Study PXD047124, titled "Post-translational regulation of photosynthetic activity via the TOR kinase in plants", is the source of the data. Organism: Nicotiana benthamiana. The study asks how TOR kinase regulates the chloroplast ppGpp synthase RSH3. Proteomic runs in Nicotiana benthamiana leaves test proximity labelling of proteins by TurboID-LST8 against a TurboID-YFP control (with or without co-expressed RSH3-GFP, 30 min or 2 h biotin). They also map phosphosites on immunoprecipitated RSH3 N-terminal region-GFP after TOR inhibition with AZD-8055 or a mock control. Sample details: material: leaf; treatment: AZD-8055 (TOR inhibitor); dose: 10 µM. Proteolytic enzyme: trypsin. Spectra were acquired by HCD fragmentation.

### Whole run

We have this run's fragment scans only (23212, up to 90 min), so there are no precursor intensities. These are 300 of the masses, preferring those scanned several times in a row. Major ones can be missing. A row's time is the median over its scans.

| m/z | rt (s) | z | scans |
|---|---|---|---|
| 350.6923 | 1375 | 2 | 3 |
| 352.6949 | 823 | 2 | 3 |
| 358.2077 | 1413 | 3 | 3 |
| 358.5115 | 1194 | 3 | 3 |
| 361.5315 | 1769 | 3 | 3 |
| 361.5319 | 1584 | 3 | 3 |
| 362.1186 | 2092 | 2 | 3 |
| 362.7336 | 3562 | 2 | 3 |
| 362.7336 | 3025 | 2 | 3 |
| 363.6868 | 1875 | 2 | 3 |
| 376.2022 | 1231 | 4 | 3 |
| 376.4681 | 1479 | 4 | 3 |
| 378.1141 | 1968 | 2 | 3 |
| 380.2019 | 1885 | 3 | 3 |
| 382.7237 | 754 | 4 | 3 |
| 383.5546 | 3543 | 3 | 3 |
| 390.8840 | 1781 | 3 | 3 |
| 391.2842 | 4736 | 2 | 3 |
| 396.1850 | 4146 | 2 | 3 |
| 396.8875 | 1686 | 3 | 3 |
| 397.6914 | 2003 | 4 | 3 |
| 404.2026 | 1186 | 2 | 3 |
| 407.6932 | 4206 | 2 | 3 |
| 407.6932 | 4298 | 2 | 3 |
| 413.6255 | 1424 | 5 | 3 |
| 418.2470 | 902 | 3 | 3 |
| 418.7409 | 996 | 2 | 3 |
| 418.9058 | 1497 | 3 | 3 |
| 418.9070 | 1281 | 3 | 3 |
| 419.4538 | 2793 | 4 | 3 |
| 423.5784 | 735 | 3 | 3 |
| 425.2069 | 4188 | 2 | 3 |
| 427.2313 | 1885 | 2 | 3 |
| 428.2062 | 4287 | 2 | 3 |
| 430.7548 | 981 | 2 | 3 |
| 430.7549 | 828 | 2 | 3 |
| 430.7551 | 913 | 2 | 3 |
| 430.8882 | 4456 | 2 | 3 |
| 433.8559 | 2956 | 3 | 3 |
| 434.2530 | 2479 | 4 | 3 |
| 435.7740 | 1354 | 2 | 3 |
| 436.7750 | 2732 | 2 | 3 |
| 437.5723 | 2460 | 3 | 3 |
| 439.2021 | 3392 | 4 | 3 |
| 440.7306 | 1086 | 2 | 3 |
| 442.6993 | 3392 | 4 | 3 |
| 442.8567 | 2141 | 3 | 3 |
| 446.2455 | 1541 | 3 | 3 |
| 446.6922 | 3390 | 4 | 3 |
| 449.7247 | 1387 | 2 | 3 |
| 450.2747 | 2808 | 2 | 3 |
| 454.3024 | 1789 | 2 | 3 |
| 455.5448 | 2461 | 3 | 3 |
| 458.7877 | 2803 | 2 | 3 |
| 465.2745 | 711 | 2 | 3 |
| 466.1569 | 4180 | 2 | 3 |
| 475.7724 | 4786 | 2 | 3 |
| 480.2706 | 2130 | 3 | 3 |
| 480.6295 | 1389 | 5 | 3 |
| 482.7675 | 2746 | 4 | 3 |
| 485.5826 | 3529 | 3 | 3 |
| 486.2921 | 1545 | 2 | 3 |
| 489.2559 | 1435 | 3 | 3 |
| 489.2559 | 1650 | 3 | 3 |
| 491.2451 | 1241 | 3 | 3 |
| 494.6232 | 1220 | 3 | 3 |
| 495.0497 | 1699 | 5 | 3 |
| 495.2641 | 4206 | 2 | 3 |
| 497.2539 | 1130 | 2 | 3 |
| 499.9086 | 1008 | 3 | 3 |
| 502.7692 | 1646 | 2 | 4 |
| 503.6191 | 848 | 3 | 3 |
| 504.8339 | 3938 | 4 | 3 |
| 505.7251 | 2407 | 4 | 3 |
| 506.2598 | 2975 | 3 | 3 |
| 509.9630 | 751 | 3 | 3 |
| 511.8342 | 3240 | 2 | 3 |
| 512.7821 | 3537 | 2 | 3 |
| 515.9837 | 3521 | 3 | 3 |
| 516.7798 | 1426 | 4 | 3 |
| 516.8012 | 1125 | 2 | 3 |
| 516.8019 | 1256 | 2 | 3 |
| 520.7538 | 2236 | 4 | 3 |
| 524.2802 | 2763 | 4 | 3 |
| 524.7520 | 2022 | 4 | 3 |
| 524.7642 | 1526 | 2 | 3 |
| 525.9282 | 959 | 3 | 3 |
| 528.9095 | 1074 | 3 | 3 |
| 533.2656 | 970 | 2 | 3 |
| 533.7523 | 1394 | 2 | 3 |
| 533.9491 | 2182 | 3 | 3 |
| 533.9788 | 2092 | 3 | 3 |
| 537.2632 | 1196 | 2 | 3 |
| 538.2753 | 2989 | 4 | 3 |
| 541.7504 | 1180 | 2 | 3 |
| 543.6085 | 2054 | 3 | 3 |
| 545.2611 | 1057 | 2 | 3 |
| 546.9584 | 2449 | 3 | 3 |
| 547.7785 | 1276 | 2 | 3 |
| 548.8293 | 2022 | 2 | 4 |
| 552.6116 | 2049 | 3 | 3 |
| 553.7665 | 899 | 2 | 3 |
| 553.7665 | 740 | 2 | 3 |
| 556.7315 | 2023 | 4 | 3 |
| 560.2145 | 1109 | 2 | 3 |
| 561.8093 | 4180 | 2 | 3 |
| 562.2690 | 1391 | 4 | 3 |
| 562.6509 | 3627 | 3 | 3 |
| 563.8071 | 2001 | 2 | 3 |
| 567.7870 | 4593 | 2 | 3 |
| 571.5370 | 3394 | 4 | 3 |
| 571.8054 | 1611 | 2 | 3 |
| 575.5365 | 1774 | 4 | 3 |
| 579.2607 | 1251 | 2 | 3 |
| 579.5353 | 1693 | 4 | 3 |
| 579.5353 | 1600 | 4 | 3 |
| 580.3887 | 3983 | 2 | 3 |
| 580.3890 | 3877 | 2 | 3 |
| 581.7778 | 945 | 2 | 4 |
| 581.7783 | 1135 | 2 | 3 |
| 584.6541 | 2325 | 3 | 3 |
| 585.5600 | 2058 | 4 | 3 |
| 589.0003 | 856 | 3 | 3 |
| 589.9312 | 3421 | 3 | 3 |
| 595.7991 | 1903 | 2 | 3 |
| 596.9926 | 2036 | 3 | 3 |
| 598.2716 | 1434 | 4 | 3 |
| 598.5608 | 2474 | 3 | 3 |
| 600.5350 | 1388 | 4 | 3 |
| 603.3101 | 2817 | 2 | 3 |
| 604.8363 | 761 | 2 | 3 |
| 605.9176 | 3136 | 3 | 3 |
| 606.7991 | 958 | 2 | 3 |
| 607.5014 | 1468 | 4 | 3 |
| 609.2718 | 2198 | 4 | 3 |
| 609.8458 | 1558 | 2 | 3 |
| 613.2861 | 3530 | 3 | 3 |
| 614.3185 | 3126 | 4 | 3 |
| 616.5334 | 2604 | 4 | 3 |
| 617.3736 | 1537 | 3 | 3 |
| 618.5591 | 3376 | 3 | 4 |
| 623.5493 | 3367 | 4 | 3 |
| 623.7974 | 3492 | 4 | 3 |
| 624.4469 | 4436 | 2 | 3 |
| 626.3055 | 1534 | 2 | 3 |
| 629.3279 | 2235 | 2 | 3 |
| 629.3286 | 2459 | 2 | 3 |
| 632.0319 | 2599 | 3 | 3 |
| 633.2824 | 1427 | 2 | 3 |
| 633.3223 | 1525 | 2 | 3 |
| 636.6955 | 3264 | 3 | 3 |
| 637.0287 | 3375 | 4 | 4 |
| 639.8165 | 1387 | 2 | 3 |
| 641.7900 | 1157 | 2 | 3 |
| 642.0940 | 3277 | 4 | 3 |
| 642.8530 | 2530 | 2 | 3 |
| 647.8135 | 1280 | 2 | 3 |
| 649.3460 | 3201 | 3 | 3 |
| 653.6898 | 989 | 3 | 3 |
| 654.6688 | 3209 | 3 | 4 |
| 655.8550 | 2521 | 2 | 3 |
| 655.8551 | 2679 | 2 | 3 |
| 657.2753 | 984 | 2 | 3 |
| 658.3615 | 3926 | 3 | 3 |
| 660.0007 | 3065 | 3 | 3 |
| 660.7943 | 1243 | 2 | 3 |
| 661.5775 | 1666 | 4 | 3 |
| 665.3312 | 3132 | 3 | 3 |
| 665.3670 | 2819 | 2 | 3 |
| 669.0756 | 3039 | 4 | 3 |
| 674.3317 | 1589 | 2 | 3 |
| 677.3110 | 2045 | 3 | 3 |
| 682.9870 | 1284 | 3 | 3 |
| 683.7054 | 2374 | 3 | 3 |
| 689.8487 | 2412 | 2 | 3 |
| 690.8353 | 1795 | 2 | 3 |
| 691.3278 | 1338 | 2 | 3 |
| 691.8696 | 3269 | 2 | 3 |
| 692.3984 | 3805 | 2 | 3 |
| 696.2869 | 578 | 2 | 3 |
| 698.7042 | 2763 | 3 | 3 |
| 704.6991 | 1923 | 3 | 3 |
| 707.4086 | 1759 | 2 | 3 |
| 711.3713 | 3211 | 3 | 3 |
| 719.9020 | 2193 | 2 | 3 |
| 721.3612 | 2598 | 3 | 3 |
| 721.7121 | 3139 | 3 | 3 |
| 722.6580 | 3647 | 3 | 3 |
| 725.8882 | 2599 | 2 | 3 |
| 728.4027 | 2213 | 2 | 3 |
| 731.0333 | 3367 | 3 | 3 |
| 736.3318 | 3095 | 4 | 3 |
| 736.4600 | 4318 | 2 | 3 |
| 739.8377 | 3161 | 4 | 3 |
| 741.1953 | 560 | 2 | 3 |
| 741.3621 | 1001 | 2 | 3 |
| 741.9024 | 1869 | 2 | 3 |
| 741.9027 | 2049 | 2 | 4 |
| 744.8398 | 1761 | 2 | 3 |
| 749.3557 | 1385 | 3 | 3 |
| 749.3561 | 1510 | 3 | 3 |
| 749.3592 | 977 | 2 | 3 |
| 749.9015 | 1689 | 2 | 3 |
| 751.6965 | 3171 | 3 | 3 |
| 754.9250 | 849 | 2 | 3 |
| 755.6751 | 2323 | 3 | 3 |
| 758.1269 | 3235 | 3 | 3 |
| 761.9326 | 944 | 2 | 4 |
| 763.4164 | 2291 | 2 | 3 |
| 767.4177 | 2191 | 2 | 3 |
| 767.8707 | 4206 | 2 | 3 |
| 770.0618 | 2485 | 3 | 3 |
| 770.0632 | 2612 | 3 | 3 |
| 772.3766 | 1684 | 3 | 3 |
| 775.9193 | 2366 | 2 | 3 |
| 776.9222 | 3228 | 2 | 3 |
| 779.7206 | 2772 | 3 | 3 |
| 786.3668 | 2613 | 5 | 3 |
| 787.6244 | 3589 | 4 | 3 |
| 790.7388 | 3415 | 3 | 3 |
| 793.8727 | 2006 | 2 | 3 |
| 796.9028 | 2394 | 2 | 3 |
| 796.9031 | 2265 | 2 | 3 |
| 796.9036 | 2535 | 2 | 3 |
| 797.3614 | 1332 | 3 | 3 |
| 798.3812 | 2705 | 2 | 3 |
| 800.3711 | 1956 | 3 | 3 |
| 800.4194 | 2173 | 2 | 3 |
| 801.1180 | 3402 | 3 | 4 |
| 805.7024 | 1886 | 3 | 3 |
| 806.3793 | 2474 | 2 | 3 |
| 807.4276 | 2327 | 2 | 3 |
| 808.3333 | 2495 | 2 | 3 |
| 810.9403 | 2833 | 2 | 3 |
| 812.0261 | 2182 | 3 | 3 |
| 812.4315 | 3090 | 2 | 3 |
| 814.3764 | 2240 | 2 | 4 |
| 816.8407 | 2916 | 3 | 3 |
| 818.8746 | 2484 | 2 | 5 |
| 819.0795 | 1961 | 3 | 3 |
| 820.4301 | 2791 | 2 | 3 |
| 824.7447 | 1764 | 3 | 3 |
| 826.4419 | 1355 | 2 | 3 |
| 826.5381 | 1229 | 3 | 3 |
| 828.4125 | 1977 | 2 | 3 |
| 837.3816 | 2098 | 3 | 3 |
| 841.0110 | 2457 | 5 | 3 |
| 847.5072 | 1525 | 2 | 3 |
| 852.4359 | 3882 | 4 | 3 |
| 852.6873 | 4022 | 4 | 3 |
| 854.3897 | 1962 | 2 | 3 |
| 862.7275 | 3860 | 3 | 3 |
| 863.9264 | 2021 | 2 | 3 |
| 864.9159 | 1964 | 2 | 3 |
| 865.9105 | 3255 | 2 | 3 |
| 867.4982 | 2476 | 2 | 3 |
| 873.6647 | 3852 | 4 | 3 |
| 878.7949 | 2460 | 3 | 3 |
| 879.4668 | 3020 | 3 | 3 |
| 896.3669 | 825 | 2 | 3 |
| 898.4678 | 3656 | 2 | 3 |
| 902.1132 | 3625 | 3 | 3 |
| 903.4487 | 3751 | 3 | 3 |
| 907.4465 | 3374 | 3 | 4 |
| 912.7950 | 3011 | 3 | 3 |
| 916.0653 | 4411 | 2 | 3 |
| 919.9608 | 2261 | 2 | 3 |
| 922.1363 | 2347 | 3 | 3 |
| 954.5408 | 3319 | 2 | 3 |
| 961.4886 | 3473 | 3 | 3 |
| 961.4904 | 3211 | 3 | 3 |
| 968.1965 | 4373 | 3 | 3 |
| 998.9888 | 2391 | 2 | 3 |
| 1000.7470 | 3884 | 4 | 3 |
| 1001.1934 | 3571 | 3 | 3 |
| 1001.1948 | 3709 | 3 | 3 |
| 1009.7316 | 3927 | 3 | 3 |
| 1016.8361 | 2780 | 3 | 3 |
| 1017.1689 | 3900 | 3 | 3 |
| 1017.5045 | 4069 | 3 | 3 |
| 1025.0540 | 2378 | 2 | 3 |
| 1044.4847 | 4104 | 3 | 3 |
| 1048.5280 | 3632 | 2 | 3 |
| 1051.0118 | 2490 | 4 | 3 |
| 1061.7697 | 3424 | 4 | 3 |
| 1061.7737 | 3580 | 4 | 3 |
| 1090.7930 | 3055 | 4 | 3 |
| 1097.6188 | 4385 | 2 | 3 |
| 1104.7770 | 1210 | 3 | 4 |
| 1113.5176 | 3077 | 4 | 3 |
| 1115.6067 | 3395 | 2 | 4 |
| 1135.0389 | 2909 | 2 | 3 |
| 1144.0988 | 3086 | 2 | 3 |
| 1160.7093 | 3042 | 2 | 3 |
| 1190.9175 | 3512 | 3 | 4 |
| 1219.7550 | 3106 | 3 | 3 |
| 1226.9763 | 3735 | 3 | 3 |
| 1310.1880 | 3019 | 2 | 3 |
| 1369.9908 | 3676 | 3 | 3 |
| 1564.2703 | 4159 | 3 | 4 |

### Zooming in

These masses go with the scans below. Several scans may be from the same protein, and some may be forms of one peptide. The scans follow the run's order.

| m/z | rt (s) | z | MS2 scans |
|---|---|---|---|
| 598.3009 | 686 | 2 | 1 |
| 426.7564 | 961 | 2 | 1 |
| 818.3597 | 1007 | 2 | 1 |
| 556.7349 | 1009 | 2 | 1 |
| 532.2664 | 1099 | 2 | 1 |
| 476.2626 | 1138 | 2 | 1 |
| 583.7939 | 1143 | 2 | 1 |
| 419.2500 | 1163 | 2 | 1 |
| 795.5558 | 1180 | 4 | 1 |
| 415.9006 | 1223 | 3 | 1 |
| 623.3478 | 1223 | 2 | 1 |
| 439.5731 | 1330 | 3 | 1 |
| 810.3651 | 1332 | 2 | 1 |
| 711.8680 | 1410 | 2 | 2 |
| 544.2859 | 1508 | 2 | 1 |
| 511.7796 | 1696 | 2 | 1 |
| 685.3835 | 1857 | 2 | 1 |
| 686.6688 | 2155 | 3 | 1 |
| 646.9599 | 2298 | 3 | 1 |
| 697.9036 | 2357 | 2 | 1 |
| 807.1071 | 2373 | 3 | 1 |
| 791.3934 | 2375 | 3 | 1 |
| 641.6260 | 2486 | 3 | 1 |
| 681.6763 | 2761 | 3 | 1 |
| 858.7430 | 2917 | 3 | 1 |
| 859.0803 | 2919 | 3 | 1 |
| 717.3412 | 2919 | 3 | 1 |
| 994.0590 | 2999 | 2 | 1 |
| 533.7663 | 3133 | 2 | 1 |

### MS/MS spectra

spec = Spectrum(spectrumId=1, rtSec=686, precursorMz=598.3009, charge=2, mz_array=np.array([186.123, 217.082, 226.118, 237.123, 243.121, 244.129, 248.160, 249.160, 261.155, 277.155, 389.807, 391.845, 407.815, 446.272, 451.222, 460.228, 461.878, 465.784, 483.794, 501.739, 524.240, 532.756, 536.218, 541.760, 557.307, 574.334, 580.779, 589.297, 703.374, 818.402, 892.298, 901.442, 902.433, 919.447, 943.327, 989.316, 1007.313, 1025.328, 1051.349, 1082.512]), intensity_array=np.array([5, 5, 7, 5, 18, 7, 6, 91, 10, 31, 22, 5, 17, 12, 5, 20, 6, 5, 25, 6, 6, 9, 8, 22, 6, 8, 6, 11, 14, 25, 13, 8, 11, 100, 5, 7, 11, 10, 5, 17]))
Best hit: LYTDEQGKNK (confidence 0.99)
Marked peaks: internal-GK (186.12); internal-TD (217.08); y2-NH3 (244.13); a2 (249.16); y2 (261.16); b2 (277.16); y4 (446.27); y8-H2O(2+) (451.22); y8(2+) (460.23); y9-H2O(2+) (532.76); y9(2+) (541.76); y5-NH3 (557.31); y5 (574.33); precursor-H2O(2+) (589.30); y6 (703.37); y7 (818.40); y8-H2O (901.44); y8 (919.45); y9 (1082.51)

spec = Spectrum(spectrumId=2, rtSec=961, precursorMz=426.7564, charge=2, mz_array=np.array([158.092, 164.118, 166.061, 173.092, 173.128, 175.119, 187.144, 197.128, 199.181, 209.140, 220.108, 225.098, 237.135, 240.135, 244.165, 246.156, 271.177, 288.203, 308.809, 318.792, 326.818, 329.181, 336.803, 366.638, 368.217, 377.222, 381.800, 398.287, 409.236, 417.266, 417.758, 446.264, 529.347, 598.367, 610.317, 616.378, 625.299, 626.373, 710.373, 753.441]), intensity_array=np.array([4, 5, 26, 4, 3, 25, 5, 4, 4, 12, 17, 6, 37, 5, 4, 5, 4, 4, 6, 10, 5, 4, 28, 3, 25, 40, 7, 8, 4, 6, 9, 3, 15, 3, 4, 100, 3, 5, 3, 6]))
Best hit: VHSLQLR (confidence 0.99)
Marked peaks: y1-NH3 (158.09); y1 (175.12); a2 (209.14); internal-HS (225.10); b2 (237.14); y2-NH3 (271.18); y2 (288.20); internal-SLQ (329.18); y6-H2O(2+) (368.22); y6(2+) (377.22); y4 (529.35); y5-H2O (598.37); y5 (616.38); y6 (753.44)

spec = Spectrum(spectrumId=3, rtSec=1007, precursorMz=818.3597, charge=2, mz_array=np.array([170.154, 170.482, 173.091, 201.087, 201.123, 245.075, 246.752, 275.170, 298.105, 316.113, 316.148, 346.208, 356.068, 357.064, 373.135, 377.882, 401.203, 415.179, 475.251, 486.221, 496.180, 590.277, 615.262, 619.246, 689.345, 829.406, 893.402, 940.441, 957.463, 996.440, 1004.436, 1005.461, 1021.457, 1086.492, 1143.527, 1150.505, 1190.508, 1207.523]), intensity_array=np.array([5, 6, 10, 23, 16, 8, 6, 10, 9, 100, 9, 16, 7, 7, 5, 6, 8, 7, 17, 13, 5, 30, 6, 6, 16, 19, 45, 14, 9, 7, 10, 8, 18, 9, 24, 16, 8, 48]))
Best hit: AEDLGEQGM(ox)VDEAQK (confidence 0.99)
Marked peaks: a2 (173.09); b2 (201.09); internal-ED (245.08); y2 (275.17); b3-H2O (298.11); b3 (316.11); y3 (346.21); internal-EDLG (415.18); y4 (475.25); b5 (486.22); y5 (590.28); b6 (615.26); y6 (689.35); y8-CH4SO (829.41); y8 (893.40); y9-CH4SO (957.46); y9-NH3 (1004.44); y9 (1021.46); y11-CH4SO (1143.53); y10 (1150.51); y11-NH3 (1190.51); y11 (1207.52)

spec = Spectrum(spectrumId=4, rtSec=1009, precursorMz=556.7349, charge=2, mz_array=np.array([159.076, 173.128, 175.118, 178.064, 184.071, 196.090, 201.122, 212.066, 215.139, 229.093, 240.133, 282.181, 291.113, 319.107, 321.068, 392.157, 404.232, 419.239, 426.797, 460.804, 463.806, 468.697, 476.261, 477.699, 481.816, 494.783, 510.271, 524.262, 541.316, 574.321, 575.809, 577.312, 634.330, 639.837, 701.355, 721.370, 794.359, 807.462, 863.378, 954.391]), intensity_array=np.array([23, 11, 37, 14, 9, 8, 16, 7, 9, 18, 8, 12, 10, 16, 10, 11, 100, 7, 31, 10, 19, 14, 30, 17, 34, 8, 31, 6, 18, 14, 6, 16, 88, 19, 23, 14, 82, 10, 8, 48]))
Best hit: SAC(cam)C(cam)GTGPFR (confidence 0.99)
Marked peaks: b2 (159.08); y1 (175.12); a3 (291.11); b3 (319.11); internal-C(cam)C(cam) (321.07); y3 (419.24); y8-H2O(2+) (468.70); y4 (476.26); y8(2+) (477.70); y5 (577.31); y6 (634.33); y7 (794.36); y8 (954.39)

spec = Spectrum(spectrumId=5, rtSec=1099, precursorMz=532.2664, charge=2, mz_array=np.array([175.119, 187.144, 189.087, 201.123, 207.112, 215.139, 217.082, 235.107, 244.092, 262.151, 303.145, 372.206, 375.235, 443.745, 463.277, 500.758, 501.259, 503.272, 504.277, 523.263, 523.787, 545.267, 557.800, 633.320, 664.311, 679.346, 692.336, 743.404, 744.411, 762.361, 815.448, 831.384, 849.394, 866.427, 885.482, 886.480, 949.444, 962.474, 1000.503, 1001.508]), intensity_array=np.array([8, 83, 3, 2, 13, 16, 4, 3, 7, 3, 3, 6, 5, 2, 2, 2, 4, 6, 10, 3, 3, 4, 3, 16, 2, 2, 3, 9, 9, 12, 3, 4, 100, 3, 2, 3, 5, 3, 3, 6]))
Best hit: TLSEEELSR (confidence 0.99)
Marked peaks: y1 (175.12); a2 (187.14); internal-SE-CO (189.09); internal-LS (201.12); b2 (215.14); internal-SE (217.08); y2 (262.15); y3 (375.24); y4 (504.28); precursor-H2O(2+) (523.26); y5 (633.32); y6 (762.36); y7-H2O (831.38); y7 (849.39); y8 (962.47)

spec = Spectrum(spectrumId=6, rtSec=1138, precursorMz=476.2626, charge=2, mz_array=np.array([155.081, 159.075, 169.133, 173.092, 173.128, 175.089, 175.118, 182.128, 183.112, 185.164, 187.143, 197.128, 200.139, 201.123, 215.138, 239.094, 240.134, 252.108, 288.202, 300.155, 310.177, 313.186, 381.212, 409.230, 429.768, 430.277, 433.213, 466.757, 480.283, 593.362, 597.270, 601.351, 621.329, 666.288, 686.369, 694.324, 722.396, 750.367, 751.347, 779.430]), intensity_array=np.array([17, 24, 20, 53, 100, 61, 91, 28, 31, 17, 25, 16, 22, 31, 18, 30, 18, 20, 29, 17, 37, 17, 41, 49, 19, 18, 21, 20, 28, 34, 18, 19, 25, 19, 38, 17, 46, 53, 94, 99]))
Best hit: ATGELVAYK (confidence 0.99)
Marked peaks: b2-H2O (155.08); b2 (173.09); internal-GEL (300.16); y2 (310.18); y3 (381.21); y4 (480.28); y5 (593.36); y6 (722.40); y7 (779.43)

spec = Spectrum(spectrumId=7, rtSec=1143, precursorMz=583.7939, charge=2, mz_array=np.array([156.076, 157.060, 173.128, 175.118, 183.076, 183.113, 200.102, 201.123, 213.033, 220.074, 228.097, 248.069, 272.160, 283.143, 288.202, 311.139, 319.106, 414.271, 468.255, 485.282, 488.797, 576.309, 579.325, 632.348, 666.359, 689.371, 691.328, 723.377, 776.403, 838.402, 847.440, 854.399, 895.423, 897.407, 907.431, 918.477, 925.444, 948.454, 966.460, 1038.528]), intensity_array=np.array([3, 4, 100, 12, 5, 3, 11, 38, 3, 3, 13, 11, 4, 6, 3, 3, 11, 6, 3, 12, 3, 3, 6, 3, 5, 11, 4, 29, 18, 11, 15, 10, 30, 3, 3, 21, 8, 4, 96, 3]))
Best hit: unassigned

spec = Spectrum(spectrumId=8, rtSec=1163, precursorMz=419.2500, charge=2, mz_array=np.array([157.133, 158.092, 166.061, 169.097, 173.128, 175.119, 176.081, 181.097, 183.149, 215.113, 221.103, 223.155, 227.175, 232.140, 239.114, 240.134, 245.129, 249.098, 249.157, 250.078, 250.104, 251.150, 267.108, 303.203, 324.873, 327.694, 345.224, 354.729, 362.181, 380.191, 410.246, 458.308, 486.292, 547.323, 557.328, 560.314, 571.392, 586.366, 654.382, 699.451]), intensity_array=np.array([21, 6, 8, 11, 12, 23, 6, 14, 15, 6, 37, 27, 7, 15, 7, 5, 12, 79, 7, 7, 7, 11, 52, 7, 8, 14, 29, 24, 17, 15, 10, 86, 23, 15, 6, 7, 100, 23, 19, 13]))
Best hit: EHIIGLR (confidence 0.50); else EHILGIR (confidence 0.50)
These differ only by I and L, which have the same mass.
Marked peaks, assuming the first: y1-NH3 (158.09); y1 (175.12); internal-HI-CO (223.16); internal-II (227.18); a2 (239.11); b2-H2O (249.10); internal-HI (251.15); b2 (267.11); y3 (345.22); y6(2+) (354.73); b3-H2O (362.18); b3 (380.19); precursor-H2O(2+) (410.25); y4 (458.31); y5 (571.39)

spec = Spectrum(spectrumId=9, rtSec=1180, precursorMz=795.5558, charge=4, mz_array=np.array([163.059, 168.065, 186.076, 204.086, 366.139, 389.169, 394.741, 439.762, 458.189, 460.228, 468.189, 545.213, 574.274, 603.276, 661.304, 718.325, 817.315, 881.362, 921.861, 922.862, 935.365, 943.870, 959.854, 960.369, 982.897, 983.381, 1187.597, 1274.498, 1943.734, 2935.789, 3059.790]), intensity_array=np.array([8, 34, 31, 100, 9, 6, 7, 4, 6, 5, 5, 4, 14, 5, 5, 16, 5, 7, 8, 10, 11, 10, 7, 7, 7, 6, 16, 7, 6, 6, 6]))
Best hit: no confident match

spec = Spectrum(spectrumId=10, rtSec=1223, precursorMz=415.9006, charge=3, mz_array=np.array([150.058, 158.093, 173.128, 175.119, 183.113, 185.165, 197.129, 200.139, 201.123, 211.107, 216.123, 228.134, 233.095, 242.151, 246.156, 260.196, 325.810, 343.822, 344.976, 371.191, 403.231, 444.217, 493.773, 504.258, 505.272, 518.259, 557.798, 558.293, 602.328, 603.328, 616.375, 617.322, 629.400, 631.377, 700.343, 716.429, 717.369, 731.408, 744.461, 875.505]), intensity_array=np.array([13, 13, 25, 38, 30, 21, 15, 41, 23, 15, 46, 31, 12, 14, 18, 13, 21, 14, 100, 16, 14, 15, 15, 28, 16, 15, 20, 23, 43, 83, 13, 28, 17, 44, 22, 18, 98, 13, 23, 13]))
Best hit: IQEMINEKLK (confidence 0.99)
Marked peaks: b2 (242.15); y2 (260.20); b3 (371.19); y8-H2O(2+) (493.77); y9-H2O(2+) (557.80); y9-NH3(2+) (558.29); y5 (631.38); y6 (744.46); y7 (875.51)

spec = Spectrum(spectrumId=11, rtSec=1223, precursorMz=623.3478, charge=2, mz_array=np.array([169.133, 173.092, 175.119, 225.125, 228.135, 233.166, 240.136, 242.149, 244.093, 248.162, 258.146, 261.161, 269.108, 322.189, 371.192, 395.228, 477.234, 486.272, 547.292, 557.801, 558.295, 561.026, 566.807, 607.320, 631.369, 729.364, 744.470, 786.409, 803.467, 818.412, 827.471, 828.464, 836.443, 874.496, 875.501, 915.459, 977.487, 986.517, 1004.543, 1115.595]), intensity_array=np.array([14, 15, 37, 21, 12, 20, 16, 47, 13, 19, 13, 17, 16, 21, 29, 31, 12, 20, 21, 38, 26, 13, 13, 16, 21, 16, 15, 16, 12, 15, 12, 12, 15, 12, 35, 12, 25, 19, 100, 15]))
The same neutral mass as scan 10, at another charge and at about the same time. Recurring here: that scan's b2, b3, y5, y6 and y7.
Best hit: IQEMINEKLK (confidence 0.99)
Marked peaks: b2-NH3 (225.13); internal-IN (228.14); internal-EK-H2O (240.14); b2 (242.15); internal-NE (244.09); internal-EK (258.15); b3 (371.19); y9-H2O(2+) (557.80); y9-NH3(2+) (558.30); y9(2+) (566.81); y5 (631.37); b6 (729.36); y6 (744.47); y7 (875.50); y8-H2O (986.52); y8 (1004.54); y9-NH3 (1115.60)

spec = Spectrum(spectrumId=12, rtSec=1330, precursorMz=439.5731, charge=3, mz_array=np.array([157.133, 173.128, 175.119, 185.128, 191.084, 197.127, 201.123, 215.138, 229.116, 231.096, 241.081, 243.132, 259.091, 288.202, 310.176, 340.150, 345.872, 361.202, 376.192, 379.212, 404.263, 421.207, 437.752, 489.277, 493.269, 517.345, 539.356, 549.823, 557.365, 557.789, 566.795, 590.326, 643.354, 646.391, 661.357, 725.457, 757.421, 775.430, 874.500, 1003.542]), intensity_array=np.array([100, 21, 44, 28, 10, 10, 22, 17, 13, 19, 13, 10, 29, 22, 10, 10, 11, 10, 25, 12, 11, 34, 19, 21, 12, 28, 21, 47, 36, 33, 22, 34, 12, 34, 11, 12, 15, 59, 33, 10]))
Best hit: ALEEVEELRTK (confidence 0.99)
Marked peaks: a2 (157.13); b2 (185.13); internal-EV-CO (201.12); internal-LE-CO (215.14); internal-EV (229.12); internal-EE-CO (231.10); internal-EE-H2O (241.08); internal-LE (243.13); internal-EE (259.09); y6-H2O(2+) (379.21); y3 (404.26); y7(2+) (437.75); y8-H2O(2+) (493.27); y4 (517.35); y9-H2O(2+) (557.79); y9(2+) (566.80); y5 (646.39); y6-H2O (757.42); y6 (775.43); y7 (874.50); y8 (1003.54)

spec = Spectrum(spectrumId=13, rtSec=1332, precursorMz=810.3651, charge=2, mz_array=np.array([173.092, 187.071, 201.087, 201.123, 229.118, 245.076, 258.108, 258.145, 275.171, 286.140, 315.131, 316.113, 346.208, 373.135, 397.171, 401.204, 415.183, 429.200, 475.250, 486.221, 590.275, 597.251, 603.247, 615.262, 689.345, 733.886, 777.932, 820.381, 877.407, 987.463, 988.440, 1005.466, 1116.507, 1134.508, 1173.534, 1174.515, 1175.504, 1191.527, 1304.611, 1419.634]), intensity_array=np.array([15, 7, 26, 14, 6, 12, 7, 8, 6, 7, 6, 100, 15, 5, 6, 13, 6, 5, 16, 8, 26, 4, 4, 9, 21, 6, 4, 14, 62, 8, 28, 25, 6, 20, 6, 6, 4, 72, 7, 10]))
Against scan 3, the neutral mass is about 15.99 Da lighter. Shared peaks include scan 3's b3, b5, b6, y2, y3, y4, y5 and y6. Shifted by that mass: that scan's y8 to 877.41, y9 to 1005.47, y10 to 1134.51, y11 to 1191.53.
Best hit: AEDLGEQGMVDEAQK (confidence 0.99)
Marked peaks: a2 (173.09); internal-GE (187.07); b2 (201.09); internal-DL-CO (201.12); internal-DL (229.12); internal-ED (245.08); internal-EQ (258.11); y2-NH3 (258.15); y2 (275.17); internal-DLG (286.14); internal-GEQ (315.13); b3 (316.11); y3 (346.21); a4 (401.20); internal-EDLG (415.18); b4 (429.20); y4 (475.25); b5 (486.22); y5 (590.28); b6-H2O (597.25); b6 (615.26); y6 (689.35); y7 (820.38); y8 (877.41); y9-H2O (987.46); y9-NH3 (988.44); y9 (1005.47); y10-H2O (1116.51); y10 (1134.51); y11 (1191.53); y12 (1304.61); y13 (1419.63)

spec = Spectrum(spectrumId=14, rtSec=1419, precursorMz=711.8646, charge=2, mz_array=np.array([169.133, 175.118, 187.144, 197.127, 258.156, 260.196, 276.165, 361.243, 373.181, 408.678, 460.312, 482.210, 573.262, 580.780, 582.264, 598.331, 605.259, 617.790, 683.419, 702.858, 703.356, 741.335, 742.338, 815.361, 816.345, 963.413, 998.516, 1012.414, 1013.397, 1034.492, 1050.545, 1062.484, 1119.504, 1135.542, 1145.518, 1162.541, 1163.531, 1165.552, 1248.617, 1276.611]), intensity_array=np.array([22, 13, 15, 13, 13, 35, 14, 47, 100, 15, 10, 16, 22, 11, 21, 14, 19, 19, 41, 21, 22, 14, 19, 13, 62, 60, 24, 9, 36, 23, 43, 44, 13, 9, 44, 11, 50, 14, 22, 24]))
Best hit: none found

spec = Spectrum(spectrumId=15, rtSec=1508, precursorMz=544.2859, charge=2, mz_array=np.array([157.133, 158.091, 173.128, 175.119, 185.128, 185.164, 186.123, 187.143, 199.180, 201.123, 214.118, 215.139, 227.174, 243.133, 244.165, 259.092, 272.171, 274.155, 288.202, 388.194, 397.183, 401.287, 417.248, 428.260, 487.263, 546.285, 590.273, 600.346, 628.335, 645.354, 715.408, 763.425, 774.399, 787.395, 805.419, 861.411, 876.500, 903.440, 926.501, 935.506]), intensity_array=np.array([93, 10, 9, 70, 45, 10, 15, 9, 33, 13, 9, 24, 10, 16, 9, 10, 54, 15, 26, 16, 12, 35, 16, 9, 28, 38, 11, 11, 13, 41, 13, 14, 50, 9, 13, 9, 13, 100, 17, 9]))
Against scan 12, the neutral mass is about 229.14 Da lighter. Shared peaks include scan 12's b2. Shifted by that mass: that scan's y3 to 175.12 (y1 here), y4 to 288.20 (y2 here), y5 to 417.25 (y3 here), y6 to 546.29 (y4 here), y7 to 645.35 (y5 here).
Best hit: ALEEVEELR (confidence 0.99)
Marked peaks: a2 (157.13); y1-NH3 (158.09); y1 (175.12); b2 (185.13); internal-LE-CO (215.14); internal-LE (243.13); internal-EE (259.09); y2 (288.20); y3 (417.25); y4 (546.29); y5-NH3 (628.34); y5 (645.35); y6 (774.40); y7 (903.44)

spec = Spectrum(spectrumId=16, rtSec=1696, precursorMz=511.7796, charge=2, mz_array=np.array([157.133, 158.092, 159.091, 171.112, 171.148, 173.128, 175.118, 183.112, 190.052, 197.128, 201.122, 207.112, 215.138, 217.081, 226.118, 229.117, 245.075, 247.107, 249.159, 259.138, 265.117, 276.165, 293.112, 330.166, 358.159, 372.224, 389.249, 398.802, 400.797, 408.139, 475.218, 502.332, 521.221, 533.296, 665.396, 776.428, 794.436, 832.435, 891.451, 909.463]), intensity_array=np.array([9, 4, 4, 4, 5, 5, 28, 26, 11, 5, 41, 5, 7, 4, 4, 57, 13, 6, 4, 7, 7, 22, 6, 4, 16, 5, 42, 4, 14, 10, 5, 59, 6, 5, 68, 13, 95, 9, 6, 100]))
Best hit: LDEYLLTR (confidence 0.99)
Marked peaks: y1-NH3 (158.09); y1 (175.12); internal-LT-H2O (197.13); a2 (201.12); internal-LT (215.14); internal-DE-CO (217.08); b2 (229.12); internal-DE (245.08); y2-NH3 (259.14); internal-EY-CO (265.12); y2 (276.17); internal-EY (293.11); a3 (330.17); b3 (358.16); y3-NH3 (372.22); y3 (389.25); internal-DEY (408.14); y4 (502.33); b4 (521.22); y5 (665.40); y6-H2O (776.43); y6 (794.44); y7-H2O (891.45); y7 (909.46)

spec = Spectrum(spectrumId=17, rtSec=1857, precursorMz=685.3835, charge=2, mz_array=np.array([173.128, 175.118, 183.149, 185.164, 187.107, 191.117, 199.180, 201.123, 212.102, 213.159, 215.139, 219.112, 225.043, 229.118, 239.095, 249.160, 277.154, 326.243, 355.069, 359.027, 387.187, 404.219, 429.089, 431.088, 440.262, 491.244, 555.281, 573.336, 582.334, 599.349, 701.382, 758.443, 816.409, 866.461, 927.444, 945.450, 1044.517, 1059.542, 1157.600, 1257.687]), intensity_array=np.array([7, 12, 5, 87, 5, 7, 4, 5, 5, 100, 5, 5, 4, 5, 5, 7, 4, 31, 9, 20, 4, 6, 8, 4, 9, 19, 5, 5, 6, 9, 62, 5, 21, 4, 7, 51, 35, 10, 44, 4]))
Best hit: IVLVEDPISQEK (confidence 0.99)
Marked peaks: internal-IS-CO (173.13); a2 (185.16); internal-IS (201.12); b2 (213.16); internal-VE (229.12); b3 (326.24); y3-NH3 (387.19); y4 (491.24); y6 (701.38); y7 (816.41); y8-H2O (927.44); y8 (945.45); y9 (1044.52); y10 (1157.60)

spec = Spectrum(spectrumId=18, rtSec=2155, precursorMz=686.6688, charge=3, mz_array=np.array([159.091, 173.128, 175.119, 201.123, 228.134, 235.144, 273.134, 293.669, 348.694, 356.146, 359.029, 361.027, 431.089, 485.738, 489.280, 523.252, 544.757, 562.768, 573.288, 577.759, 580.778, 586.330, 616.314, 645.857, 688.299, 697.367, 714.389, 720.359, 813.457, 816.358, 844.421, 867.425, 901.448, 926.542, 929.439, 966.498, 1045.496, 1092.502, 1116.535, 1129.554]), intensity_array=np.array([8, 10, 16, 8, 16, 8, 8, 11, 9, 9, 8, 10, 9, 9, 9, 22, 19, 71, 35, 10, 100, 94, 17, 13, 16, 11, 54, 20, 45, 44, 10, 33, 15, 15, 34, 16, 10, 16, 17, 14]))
Best hit: RNNSSEQIYVFFPEEAK (confidence 0.90)
Marked peaks: y2-NH3 (201.12); internal-PEE (356.15); y5 (573.29); b6 (688.30); y6 (720.36); b7 (816.36); y7 (867.43); a8 (901.45); b8 (929.44); y8 (966.50); b9 (1092.50); y9 (1129.55)

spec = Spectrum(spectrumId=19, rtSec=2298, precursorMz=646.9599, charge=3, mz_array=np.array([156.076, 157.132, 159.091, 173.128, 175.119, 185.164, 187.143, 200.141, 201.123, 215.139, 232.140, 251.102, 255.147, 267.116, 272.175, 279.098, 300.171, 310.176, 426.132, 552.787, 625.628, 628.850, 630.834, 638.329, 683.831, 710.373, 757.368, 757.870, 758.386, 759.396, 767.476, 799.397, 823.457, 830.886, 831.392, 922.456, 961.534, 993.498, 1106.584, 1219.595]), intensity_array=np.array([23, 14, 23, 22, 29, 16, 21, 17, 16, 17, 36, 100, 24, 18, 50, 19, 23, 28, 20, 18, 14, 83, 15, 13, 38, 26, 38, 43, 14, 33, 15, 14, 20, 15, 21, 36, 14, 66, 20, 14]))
Best hit: DYM(ox)FFDSGHLTEVAYK (confidence 0.99)
Marked peaks: a2 (251.10); b2 (279.10); y2 (310.18); b3 (426.13); y10(2+) (552.79); precursor-CH4SO(3+) (625.63); y12(2+) (683.83); y6 (710.37); y13(2+) (757.37); y13(2+) M+1 (757.87); y7 (823.46); y14(2+) (830.89); y14(2+) M+1 (831.39); y11 (1219.60)

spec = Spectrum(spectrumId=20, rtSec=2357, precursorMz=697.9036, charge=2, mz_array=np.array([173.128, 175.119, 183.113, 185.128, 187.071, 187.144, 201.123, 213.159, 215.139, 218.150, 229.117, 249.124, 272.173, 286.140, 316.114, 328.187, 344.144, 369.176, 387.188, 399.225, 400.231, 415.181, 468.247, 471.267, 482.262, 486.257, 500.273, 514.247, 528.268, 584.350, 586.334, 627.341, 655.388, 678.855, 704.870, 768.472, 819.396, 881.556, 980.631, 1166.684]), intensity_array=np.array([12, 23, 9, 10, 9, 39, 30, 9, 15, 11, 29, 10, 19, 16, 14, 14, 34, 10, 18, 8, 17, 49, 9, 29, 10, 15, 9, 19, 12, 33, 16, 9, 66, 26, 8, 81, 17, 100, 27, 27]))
Best hit: VEDAVILALAQPR (confidence 0.99)
Marked peaks: y1 (175.12); internal-LA (185.13); internal-DA (187.07); a2 (201.12); internal-VI (213.16); b2 (229.12); y2 (272.17); internal-DAV (286.14); internal-EDA (316.11); b3 (344.14); a4 (387.19); internal-DAVI (399.23); y3 (400.23); b4 (415.18); y4 (471.27); a5 (486.26); b5 (514.25); y5 (584.35); y6 (655.39); y7 (768.47); y8 (881.56); y9 (980.63); y11 (1166.68)

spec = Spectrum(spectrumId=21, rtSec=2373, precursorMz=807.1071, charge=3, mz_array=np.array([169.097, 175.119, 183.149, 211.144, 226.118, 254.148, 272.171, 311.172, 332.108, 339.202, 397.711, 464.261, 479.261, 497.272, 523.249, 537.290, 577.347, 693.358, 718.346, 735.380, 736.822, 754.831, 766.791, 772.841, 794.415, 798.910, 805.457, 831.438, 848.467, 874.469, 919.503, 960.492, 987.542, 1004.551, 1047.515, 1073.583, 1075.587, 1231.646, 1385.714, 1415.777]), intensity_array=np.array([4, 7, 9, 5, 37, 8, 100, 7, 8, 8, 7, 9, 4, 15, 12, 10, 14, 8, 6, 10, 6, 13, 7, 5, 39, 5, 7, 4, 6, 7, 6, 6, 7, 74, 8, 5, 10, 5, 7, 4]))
Best hit: ASLPQPLQNGPQLAPLPAAAPDPR (confidence 0.90)
Marked peaks: internal-AP (169.10); y1 (175.12); internal-LP-CO (183.15); internal-LP (211.14); internal-PQ (226.12); b3-H2O (254.15); y2 (272.17); internal-PAAA (311.17); internal-LPQ (339.20); y8(2+) (397.71); b5-H2O (479.26); b5 (497.27); internal-PAAAPD (523.25); y8 (794.42); y10 (1004.55); y11 (1075.59); b12 (1231.65)

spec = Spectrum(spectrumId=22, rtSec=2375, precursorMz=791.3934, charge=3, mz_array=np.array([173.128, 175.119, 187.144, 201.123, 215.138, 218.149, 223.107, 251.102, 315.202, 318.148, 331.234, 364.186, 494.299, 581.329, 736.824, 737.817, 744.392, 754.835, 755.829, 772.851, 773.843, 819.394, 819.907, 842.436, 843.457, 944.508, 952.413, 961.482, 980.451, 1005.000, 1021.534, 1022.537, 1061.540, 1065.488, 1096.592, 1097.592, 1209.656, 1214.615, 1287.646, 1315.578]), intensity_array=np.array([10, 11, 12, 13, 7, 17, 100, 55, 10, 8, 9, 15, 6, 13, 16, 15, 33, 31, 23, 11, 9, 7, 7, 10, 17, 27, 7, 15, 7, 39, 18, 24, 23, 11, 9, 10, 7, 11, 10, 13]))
Best hit: SYISGYQASKDDITVYSYLAK (confidence 0.99)
Marked peaks: internal-IT-CO (187.14); y2-NH3 (201.12); internal-IT (215.14); y2 (218.15); a2 (223.11); b2 (251.10); y3 (331.23); b3 (364.19); y4 (494.30); y5 (581.33); y6 (744.39); y15-H2O(2+) (842.44); y7 (843.46); y8 (944.51); y17(2+) (961.48); y18(2+) (1005.00); y19(2+) (1061.54); y11 (1287.65); b12 (1315.58)

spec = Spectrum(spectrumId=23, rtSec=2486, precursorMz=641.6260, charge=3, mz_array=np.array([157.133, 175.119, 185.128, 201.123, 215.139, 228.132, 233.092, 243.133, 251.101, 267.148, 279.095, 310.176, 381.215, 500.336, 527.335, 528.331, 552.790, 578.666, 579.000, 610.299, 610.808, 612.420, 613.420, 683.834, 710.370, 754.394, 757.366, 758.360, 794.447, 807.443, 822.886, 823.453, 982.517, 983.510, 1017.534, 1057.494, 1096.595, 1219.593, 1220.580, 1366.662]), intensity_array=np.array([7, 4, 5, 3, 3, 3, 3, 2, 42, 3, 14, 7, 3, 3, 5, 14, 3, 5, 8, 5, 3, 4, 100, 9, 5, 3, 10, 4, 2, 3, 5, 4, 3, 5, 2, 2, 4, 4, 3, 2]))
Compared with scan 19, this peptide measures about 16.00 Da lighter. Shared peaks include that scan's b2, y2, y6, y7, y10(2+), y11, y12(2+) and y13(2+). Shifted by that mass, divided by the ion's charge: scan 19's y14(2+) to 822.89.
Best hit: DYMFFDSGHLTEVAYK (confidence 0.99)
Marked peaks: a2 (251.10); b2 (279.10); y2 (310.18); y3 (381.22); y10(2+) (552.79); y11(2+) (610.30); y12(2+) (683.83); y6 (710.37); y13(2+) (757.37); y14(2+) (822.89); y7 (823.45); y9 (1017.53); y11 (1219.59); y12 (1366.66)

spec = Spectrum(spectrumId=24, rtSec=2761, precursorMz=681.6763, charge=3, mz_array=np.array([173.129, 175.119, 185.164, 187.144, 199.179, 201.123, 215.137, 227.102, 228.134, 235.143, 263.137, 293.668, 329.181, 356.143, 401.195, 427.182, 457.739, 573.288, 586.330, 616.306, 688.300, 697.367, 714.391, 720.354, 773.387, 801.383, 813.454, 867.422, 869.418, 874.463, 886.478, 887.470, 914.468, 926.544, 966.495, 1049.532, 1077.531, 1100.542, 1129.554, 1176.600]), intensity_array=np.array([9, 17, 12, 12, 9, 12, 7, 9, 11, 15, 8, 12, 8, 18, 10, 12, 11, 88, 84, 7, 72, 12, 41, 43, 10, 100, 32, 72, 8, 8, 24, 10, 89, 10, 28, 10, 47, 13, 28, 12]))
Best hit: RNNSSELIYVFFPEEAK (confidence 0.90)
Marked peaks: y2-NH3 (201.12); internal-PE (227.10); internal-YV-CO (235.14); internal-YV (263.14); y3-H2O (329.18); internal-PEE (356.14); b7(2+) (401.20); internal-PEEA (427.18); b8(2+) (457.74); y5 (573.29); b6 (688.30); y6 (720.35); a7 (773.39); b7 (801.38); y7 (867.42); a8 (886.48); b8 (914.47); y8 (966.50); a9 (1049.53); b9 (1077.53); y9 (1129.55); b10 (1176.60)

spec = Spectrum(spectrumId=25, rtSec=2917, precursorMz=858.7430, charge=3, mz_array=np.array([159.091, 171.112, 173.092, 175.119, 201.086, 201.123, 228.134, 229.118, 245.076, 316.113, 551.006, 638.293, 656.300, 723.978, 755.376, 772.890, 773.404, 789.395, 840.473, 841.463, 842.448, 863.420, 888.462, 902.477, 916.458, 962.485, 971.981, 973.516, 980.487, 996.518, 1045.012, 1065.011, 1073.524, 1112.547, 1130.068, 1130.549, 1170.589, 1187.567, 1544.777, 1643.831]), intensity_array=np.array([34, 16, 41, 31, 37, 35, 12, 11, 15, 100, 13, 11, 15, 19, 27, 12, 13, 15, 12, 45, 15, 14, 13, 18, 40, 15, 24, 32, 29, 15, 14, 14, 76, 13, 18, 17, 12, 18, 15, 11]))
Relative to scan 13, the neutral mass is about 954.49 Da heavier. Shared peaks include scan 13's b2 and b3. Shifted by that mass: scan 13's y5 to 1544.78 (y14 here), y6 to 1643.83 (y15 here).
Best hit: AEDLGEQGMVDEAQKALEEAEALK (confidence 0.90)
Marked peaks: internal-LG (171.11); a2 (173.09); b2 (201.09); internal-DL-CO (201.12); internal-DL (229.12); internal-ED (245.08); b3 (316.11); y14(2+) (772.89); y7 (789.40); y8 (902.48); y17(2+) (916.46); y18-NH3(2+) (971.98); y9 (973.52); y18(2+) (980.49); y19(2+) (1045.01); y20-NH3(2+) (1065.01); y20(2+) (1073.52); y21(2+) (1130.07); y22(2+) (1187.57); y14 (1544.78); y15 (1643.83)

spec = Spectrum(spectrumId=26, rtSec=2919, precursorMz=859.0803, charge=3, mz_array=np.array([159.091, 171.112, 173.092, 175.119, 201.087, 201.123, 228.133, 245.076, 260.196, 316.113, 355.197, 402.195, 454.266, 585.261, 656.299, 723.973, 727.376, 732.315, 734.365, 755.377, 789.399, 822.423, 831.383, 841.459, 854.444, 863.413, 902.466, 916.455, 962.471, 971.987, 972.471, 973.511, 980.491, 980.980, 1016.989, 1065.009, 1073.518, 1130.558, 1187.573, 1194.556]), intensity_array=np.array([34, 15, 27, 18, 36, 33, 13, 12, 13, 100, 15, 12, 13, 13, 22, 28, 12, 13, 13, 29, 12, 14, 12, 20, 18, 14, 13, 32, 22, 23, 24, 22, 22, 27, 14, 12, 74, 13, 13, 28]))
Best hit: AEDLGEQGMVDEAQKALEEAEALK at M+1 (confidence 0.90)
Marked peaks: internal-LG (171.11); a2 (173.09); b2 (201.09); internal-ED (245.08); y2 (260.20); b3 (316.11); y7 (789.40); y15(2+) (822.42); y17(2+) (916.46); y9 (973.51); y18(2+) (980.49); y20-NH3(2+) (1065.01); y20(2+) (1073.52); y22(2+) (1187.57)

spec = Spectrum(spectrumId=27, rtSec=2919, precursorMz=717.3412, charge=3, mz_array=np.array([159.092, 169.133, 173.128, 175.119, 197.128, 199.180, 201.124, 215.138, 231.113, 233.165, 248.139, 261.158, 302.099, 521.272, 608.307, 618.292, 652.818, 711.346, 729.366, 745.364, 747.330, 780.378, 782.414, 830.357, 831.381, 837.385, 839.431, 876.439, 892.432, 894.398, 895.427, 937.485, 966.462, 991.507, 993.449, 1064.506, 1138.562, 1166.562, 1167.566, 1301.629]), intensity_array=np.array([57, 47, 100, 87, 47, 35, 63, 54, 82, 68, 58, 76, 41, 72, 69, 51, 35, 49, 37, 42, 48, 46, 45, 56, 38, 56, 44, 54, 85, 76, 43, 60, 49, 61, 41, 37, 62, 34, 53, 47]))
Best hit: QFSIDDAAYFVFHSPYNK at M+1 (confidence 0.99)
Marked peaks: a2 (248.14); y2 (261.16); internal-DDA (302.10); y4 (521.27); y5 (608.31); y6 (745.36); b8-H2O (830.36); y14(2+) (837.39); y7 (892.43); y8 (991.51); b9-H2O (993.45); y9 (1138.56); y10 (1301.63)

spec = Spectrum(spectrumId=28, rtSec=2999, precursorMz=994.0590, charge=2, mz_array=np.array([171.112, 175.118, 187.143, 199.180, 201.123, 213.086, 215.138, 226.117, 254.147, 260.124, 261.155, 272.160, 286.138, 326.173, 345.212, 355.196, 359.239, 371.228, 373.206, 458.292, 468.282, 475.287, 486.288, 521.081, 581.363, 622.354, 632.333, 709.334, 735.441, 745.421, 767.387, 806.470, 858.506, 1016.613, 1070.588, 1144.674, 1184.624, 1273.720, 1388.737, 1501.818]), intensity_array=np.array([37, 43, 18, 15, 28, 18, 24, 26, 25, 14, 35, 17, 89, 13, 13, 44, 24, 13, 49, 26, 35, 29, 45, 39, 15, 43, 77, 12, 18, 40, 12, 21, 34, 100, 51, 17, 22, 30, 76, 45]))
Best hit: ITGTLIDEQPLAIFTINK (confidence 0.99)
Marked peaks: a2 (187.14); b2 (215.14); internal-QP (226.12); b3-H2O (254.15); internal-TGT (260.12); y2 (261.16); b3 (272.16); a4 (345.21); b4-H2O (355.20); b4 (373.21); b5-H2O (468.28); y4 (475.29); b5 (486.29); b6-H2O (581.36); y5 (622.35); y6 (735.44); y7 (806.47); y9 (1016.61); y10 (1144.67); y11 (1273.72); y12 (1388.74); y13 (1501.82)

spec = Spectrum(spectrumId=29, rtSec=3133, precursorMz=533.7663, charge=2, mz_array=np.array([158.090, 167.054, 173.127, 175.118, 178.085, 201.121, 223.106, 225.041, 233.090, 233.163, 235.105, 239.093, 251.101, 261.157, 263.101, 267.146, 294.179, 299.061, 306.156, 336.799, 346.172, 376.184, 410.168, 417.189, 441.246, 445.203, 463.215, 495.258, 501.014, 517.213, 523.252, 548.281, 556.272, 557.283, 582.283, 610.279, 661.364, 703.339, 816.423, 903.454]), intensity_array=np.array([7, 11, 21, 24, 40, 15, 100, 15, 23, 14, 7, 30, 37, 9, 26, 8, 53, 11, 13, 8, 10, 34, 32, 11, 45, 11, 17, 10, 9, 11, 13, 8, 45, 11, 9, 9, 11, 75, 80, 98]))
Best hit: YSLFDFFK (confidence 0.99)
Marked peaks: internal-SL-CO (173.13); internal-SL (201.12); a2 (223.11); b2-H2O (233.09); internal-LF-CO (233.16); internal-FD-CO (235.11); b2 (251.10); internal-LF (261.16); internal-FD (263.10); y2 (294.18); b3-H2O (346.17); internal-LFD (376.18); internal-FDF (410.17); y3 (441.25); internal-SLFD (463.22); internal-LFDF (523.25); y4 (556.27); y5 (703.34); y6 (816.42); y7 (903.45)

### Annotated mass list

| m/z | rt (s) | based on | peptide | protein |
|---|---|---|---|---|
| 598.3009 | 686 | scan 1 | LYTDEQGKNK | Transcription initiation factor TFIID subunit 15b (A0A1U7XGT1) |
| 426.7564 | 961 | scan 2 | VHSLQLR | RNA-binding protein Luc7-like 2 isoform X1 (A0A1U7X6Y9) |
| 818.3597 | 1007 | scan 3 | AEDLGEQGM(ox)VDEAQK | RNA-binding protein Luc7-like 2 isoform X1 (A0A1U7X6Y9) |
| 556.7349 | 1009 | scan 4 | SAC(cam)C(cam)GTGPFR | GDSL esterase/lipase 2 (A0A1S3XYZ9) |
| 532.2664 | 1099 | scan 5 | TLSEEELSR | DNA-directed RNA polymerases II and IV subunit 5A-like (A0A1U7WLI4) |
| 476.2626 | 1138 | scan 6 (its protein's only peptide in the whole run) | ATGELVAYK | FACT complex subunit (A0A1U7VSZ8) (rests on one peptide) |
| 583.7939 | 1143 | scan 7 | unlabelled | - |
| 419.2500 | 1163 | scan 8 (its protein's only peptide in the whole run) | EHIIGLR (I or L uncertain) | histone acetyltransferase (A0A1U7XZV3) (rests on one peptide) |
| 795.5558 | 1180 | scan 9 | unlabelled | - |
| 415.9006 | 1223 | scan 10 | IQEMINEKLK | RNA-binding protein Luc7-like 2 isoform X1 (A0A1U7X6Y9) |
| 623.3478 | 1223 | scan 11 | IQEMINEKLK | RNA-binding protein Luc7-like 2 isoform X1 (A0A1U7X6Y9) |
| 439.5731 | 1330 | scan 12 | ALEEVEELRTK | RNA-binding protein Luc7-like 2 isoform X1 (A0A1U7X6Y9) |
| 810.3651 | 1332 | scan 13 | AEDLGEQGMVDEAQK | RNA-binding protein Luc7-like 2 isoform X1 (A0A1U7X6Y9) |
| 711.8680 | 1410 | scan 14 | unlabelled | - |
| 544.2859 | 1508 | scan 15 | ALEEVEELR | RNA-binding protein Luc7-like 2 isoform X1 (A0A1U7X6Y9) |
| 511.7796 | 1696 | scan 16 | LDEYLLTR | Elongation factor 1-delta 1-like isoform X1 (A0A1U7XW19) |
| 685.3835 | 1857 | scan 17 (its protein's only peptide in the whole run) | IVLVEDPISQEK | BAG family molecular chaperone regulator 2 (A0A1U7W3L5) (rests on one peptide) |
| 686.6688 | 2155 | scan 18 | RNNSSEQIYVFFPEEAK | DNA-directed RNA polymerases II and IV subunit 5A-like (A0A1U7WLI4) |
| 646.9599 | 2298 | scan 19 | DYM(ox)FFDSGHLTEVAYK | GDSL esterase/lipase 2 (A0A1S3XYZ9) |
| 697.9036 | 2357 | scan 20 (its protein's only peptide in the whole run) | VEDAVILALAQPR | Uncharacterized protein LOC104218653 isoform X1 (A0A1U7VZR8) (rests on one peptide) |
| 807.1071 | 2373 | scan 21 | ASLPQPLQNGPQLAPLPAAAPDPR | RNA-binding protein Luc7-like 2 isoform X1 (A0A1U7X6Y9) |
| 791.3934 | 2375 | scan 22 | SYISGYQASKDDITVYSYLAK | Elongation factor 1-delta 1-like isoform X1 (A0A1U7XW19) |
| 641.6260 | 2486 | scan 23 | DYMFFDSGHLTEVAYK | GDSL esterase/lipase 2 (A0A1S3XYZ9) |
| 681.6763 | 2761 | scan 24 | RNNSSELIYVFFPEEAK | a variant or close relative of DNA-directed RNA polymerases II and IV subunit 5A-like (A0A1U7WLI4) |
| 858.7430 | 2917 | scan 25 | AEDLGEQGMVDEAQKALEEAEALK | RNA-binding protein Luc7-like 2 isoform X1 (A0A1U7X6Y9) |
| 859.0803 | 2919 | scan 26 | AEDLGEQGMVDEAQKALEEAEALK at M+1 | RNA-binding protein Luc7-like 2 isoform X1 (A0A1U7X6Y9) |
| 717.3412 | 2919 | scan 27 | QFSIDDAAYFVFHSPYNK at M+1 | Hydroxymethylglutaryl-CoA synthase (A0A1U7WBZ4) |
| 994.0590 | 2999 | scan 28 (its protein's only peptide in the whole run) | ITGTLIDEQPLAIFTINK | Fasciclin-like arabinogalactan protein 1 (A0A1U7VN35) (rests on one peptide) |
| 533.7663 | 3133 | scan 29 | YSLFDFFK | GDSL esterase/lipase 2 (A0A1S3XYZ9) |

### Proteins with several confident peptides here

- Scans 2, 3, 10, 11, 12, 13, 15, 21, 25 and 26: 7 peptides of RNA-binding protein Luc7-like 2 isoform X1 (LOC104233701, A0A1U7X6Y9, Nicotiana sylvestris). These scans cover residues 59-65, 156-166, 184-217 and 219-242 of its 404 residues.
- Scans 4, 19, 23 and 29: 3 peptides of GDSL esterase/lipase 2 (LOC107770381, A0A1S3XYZ9, Nicotiana tabacum). These scans cover residues 400-407, 426-435 and 457-472 of its 499 residues.
- Scans 5, 18 and 24: 3 peptides of DNA-directed RNA polymerases II and IV subunit 5A-like (LOC104225432, A0A1U7WLI4, Nicotiana sylvestris) or of its close relatives.
- Scans 16 and 22: 2 peptides of Elongation factor 1-delta 1-like isoform X1 (LOC104238113, A0A1U7XW19, Nicotiana sylvestris). These scans cover residues 17-45 of its 237 residues.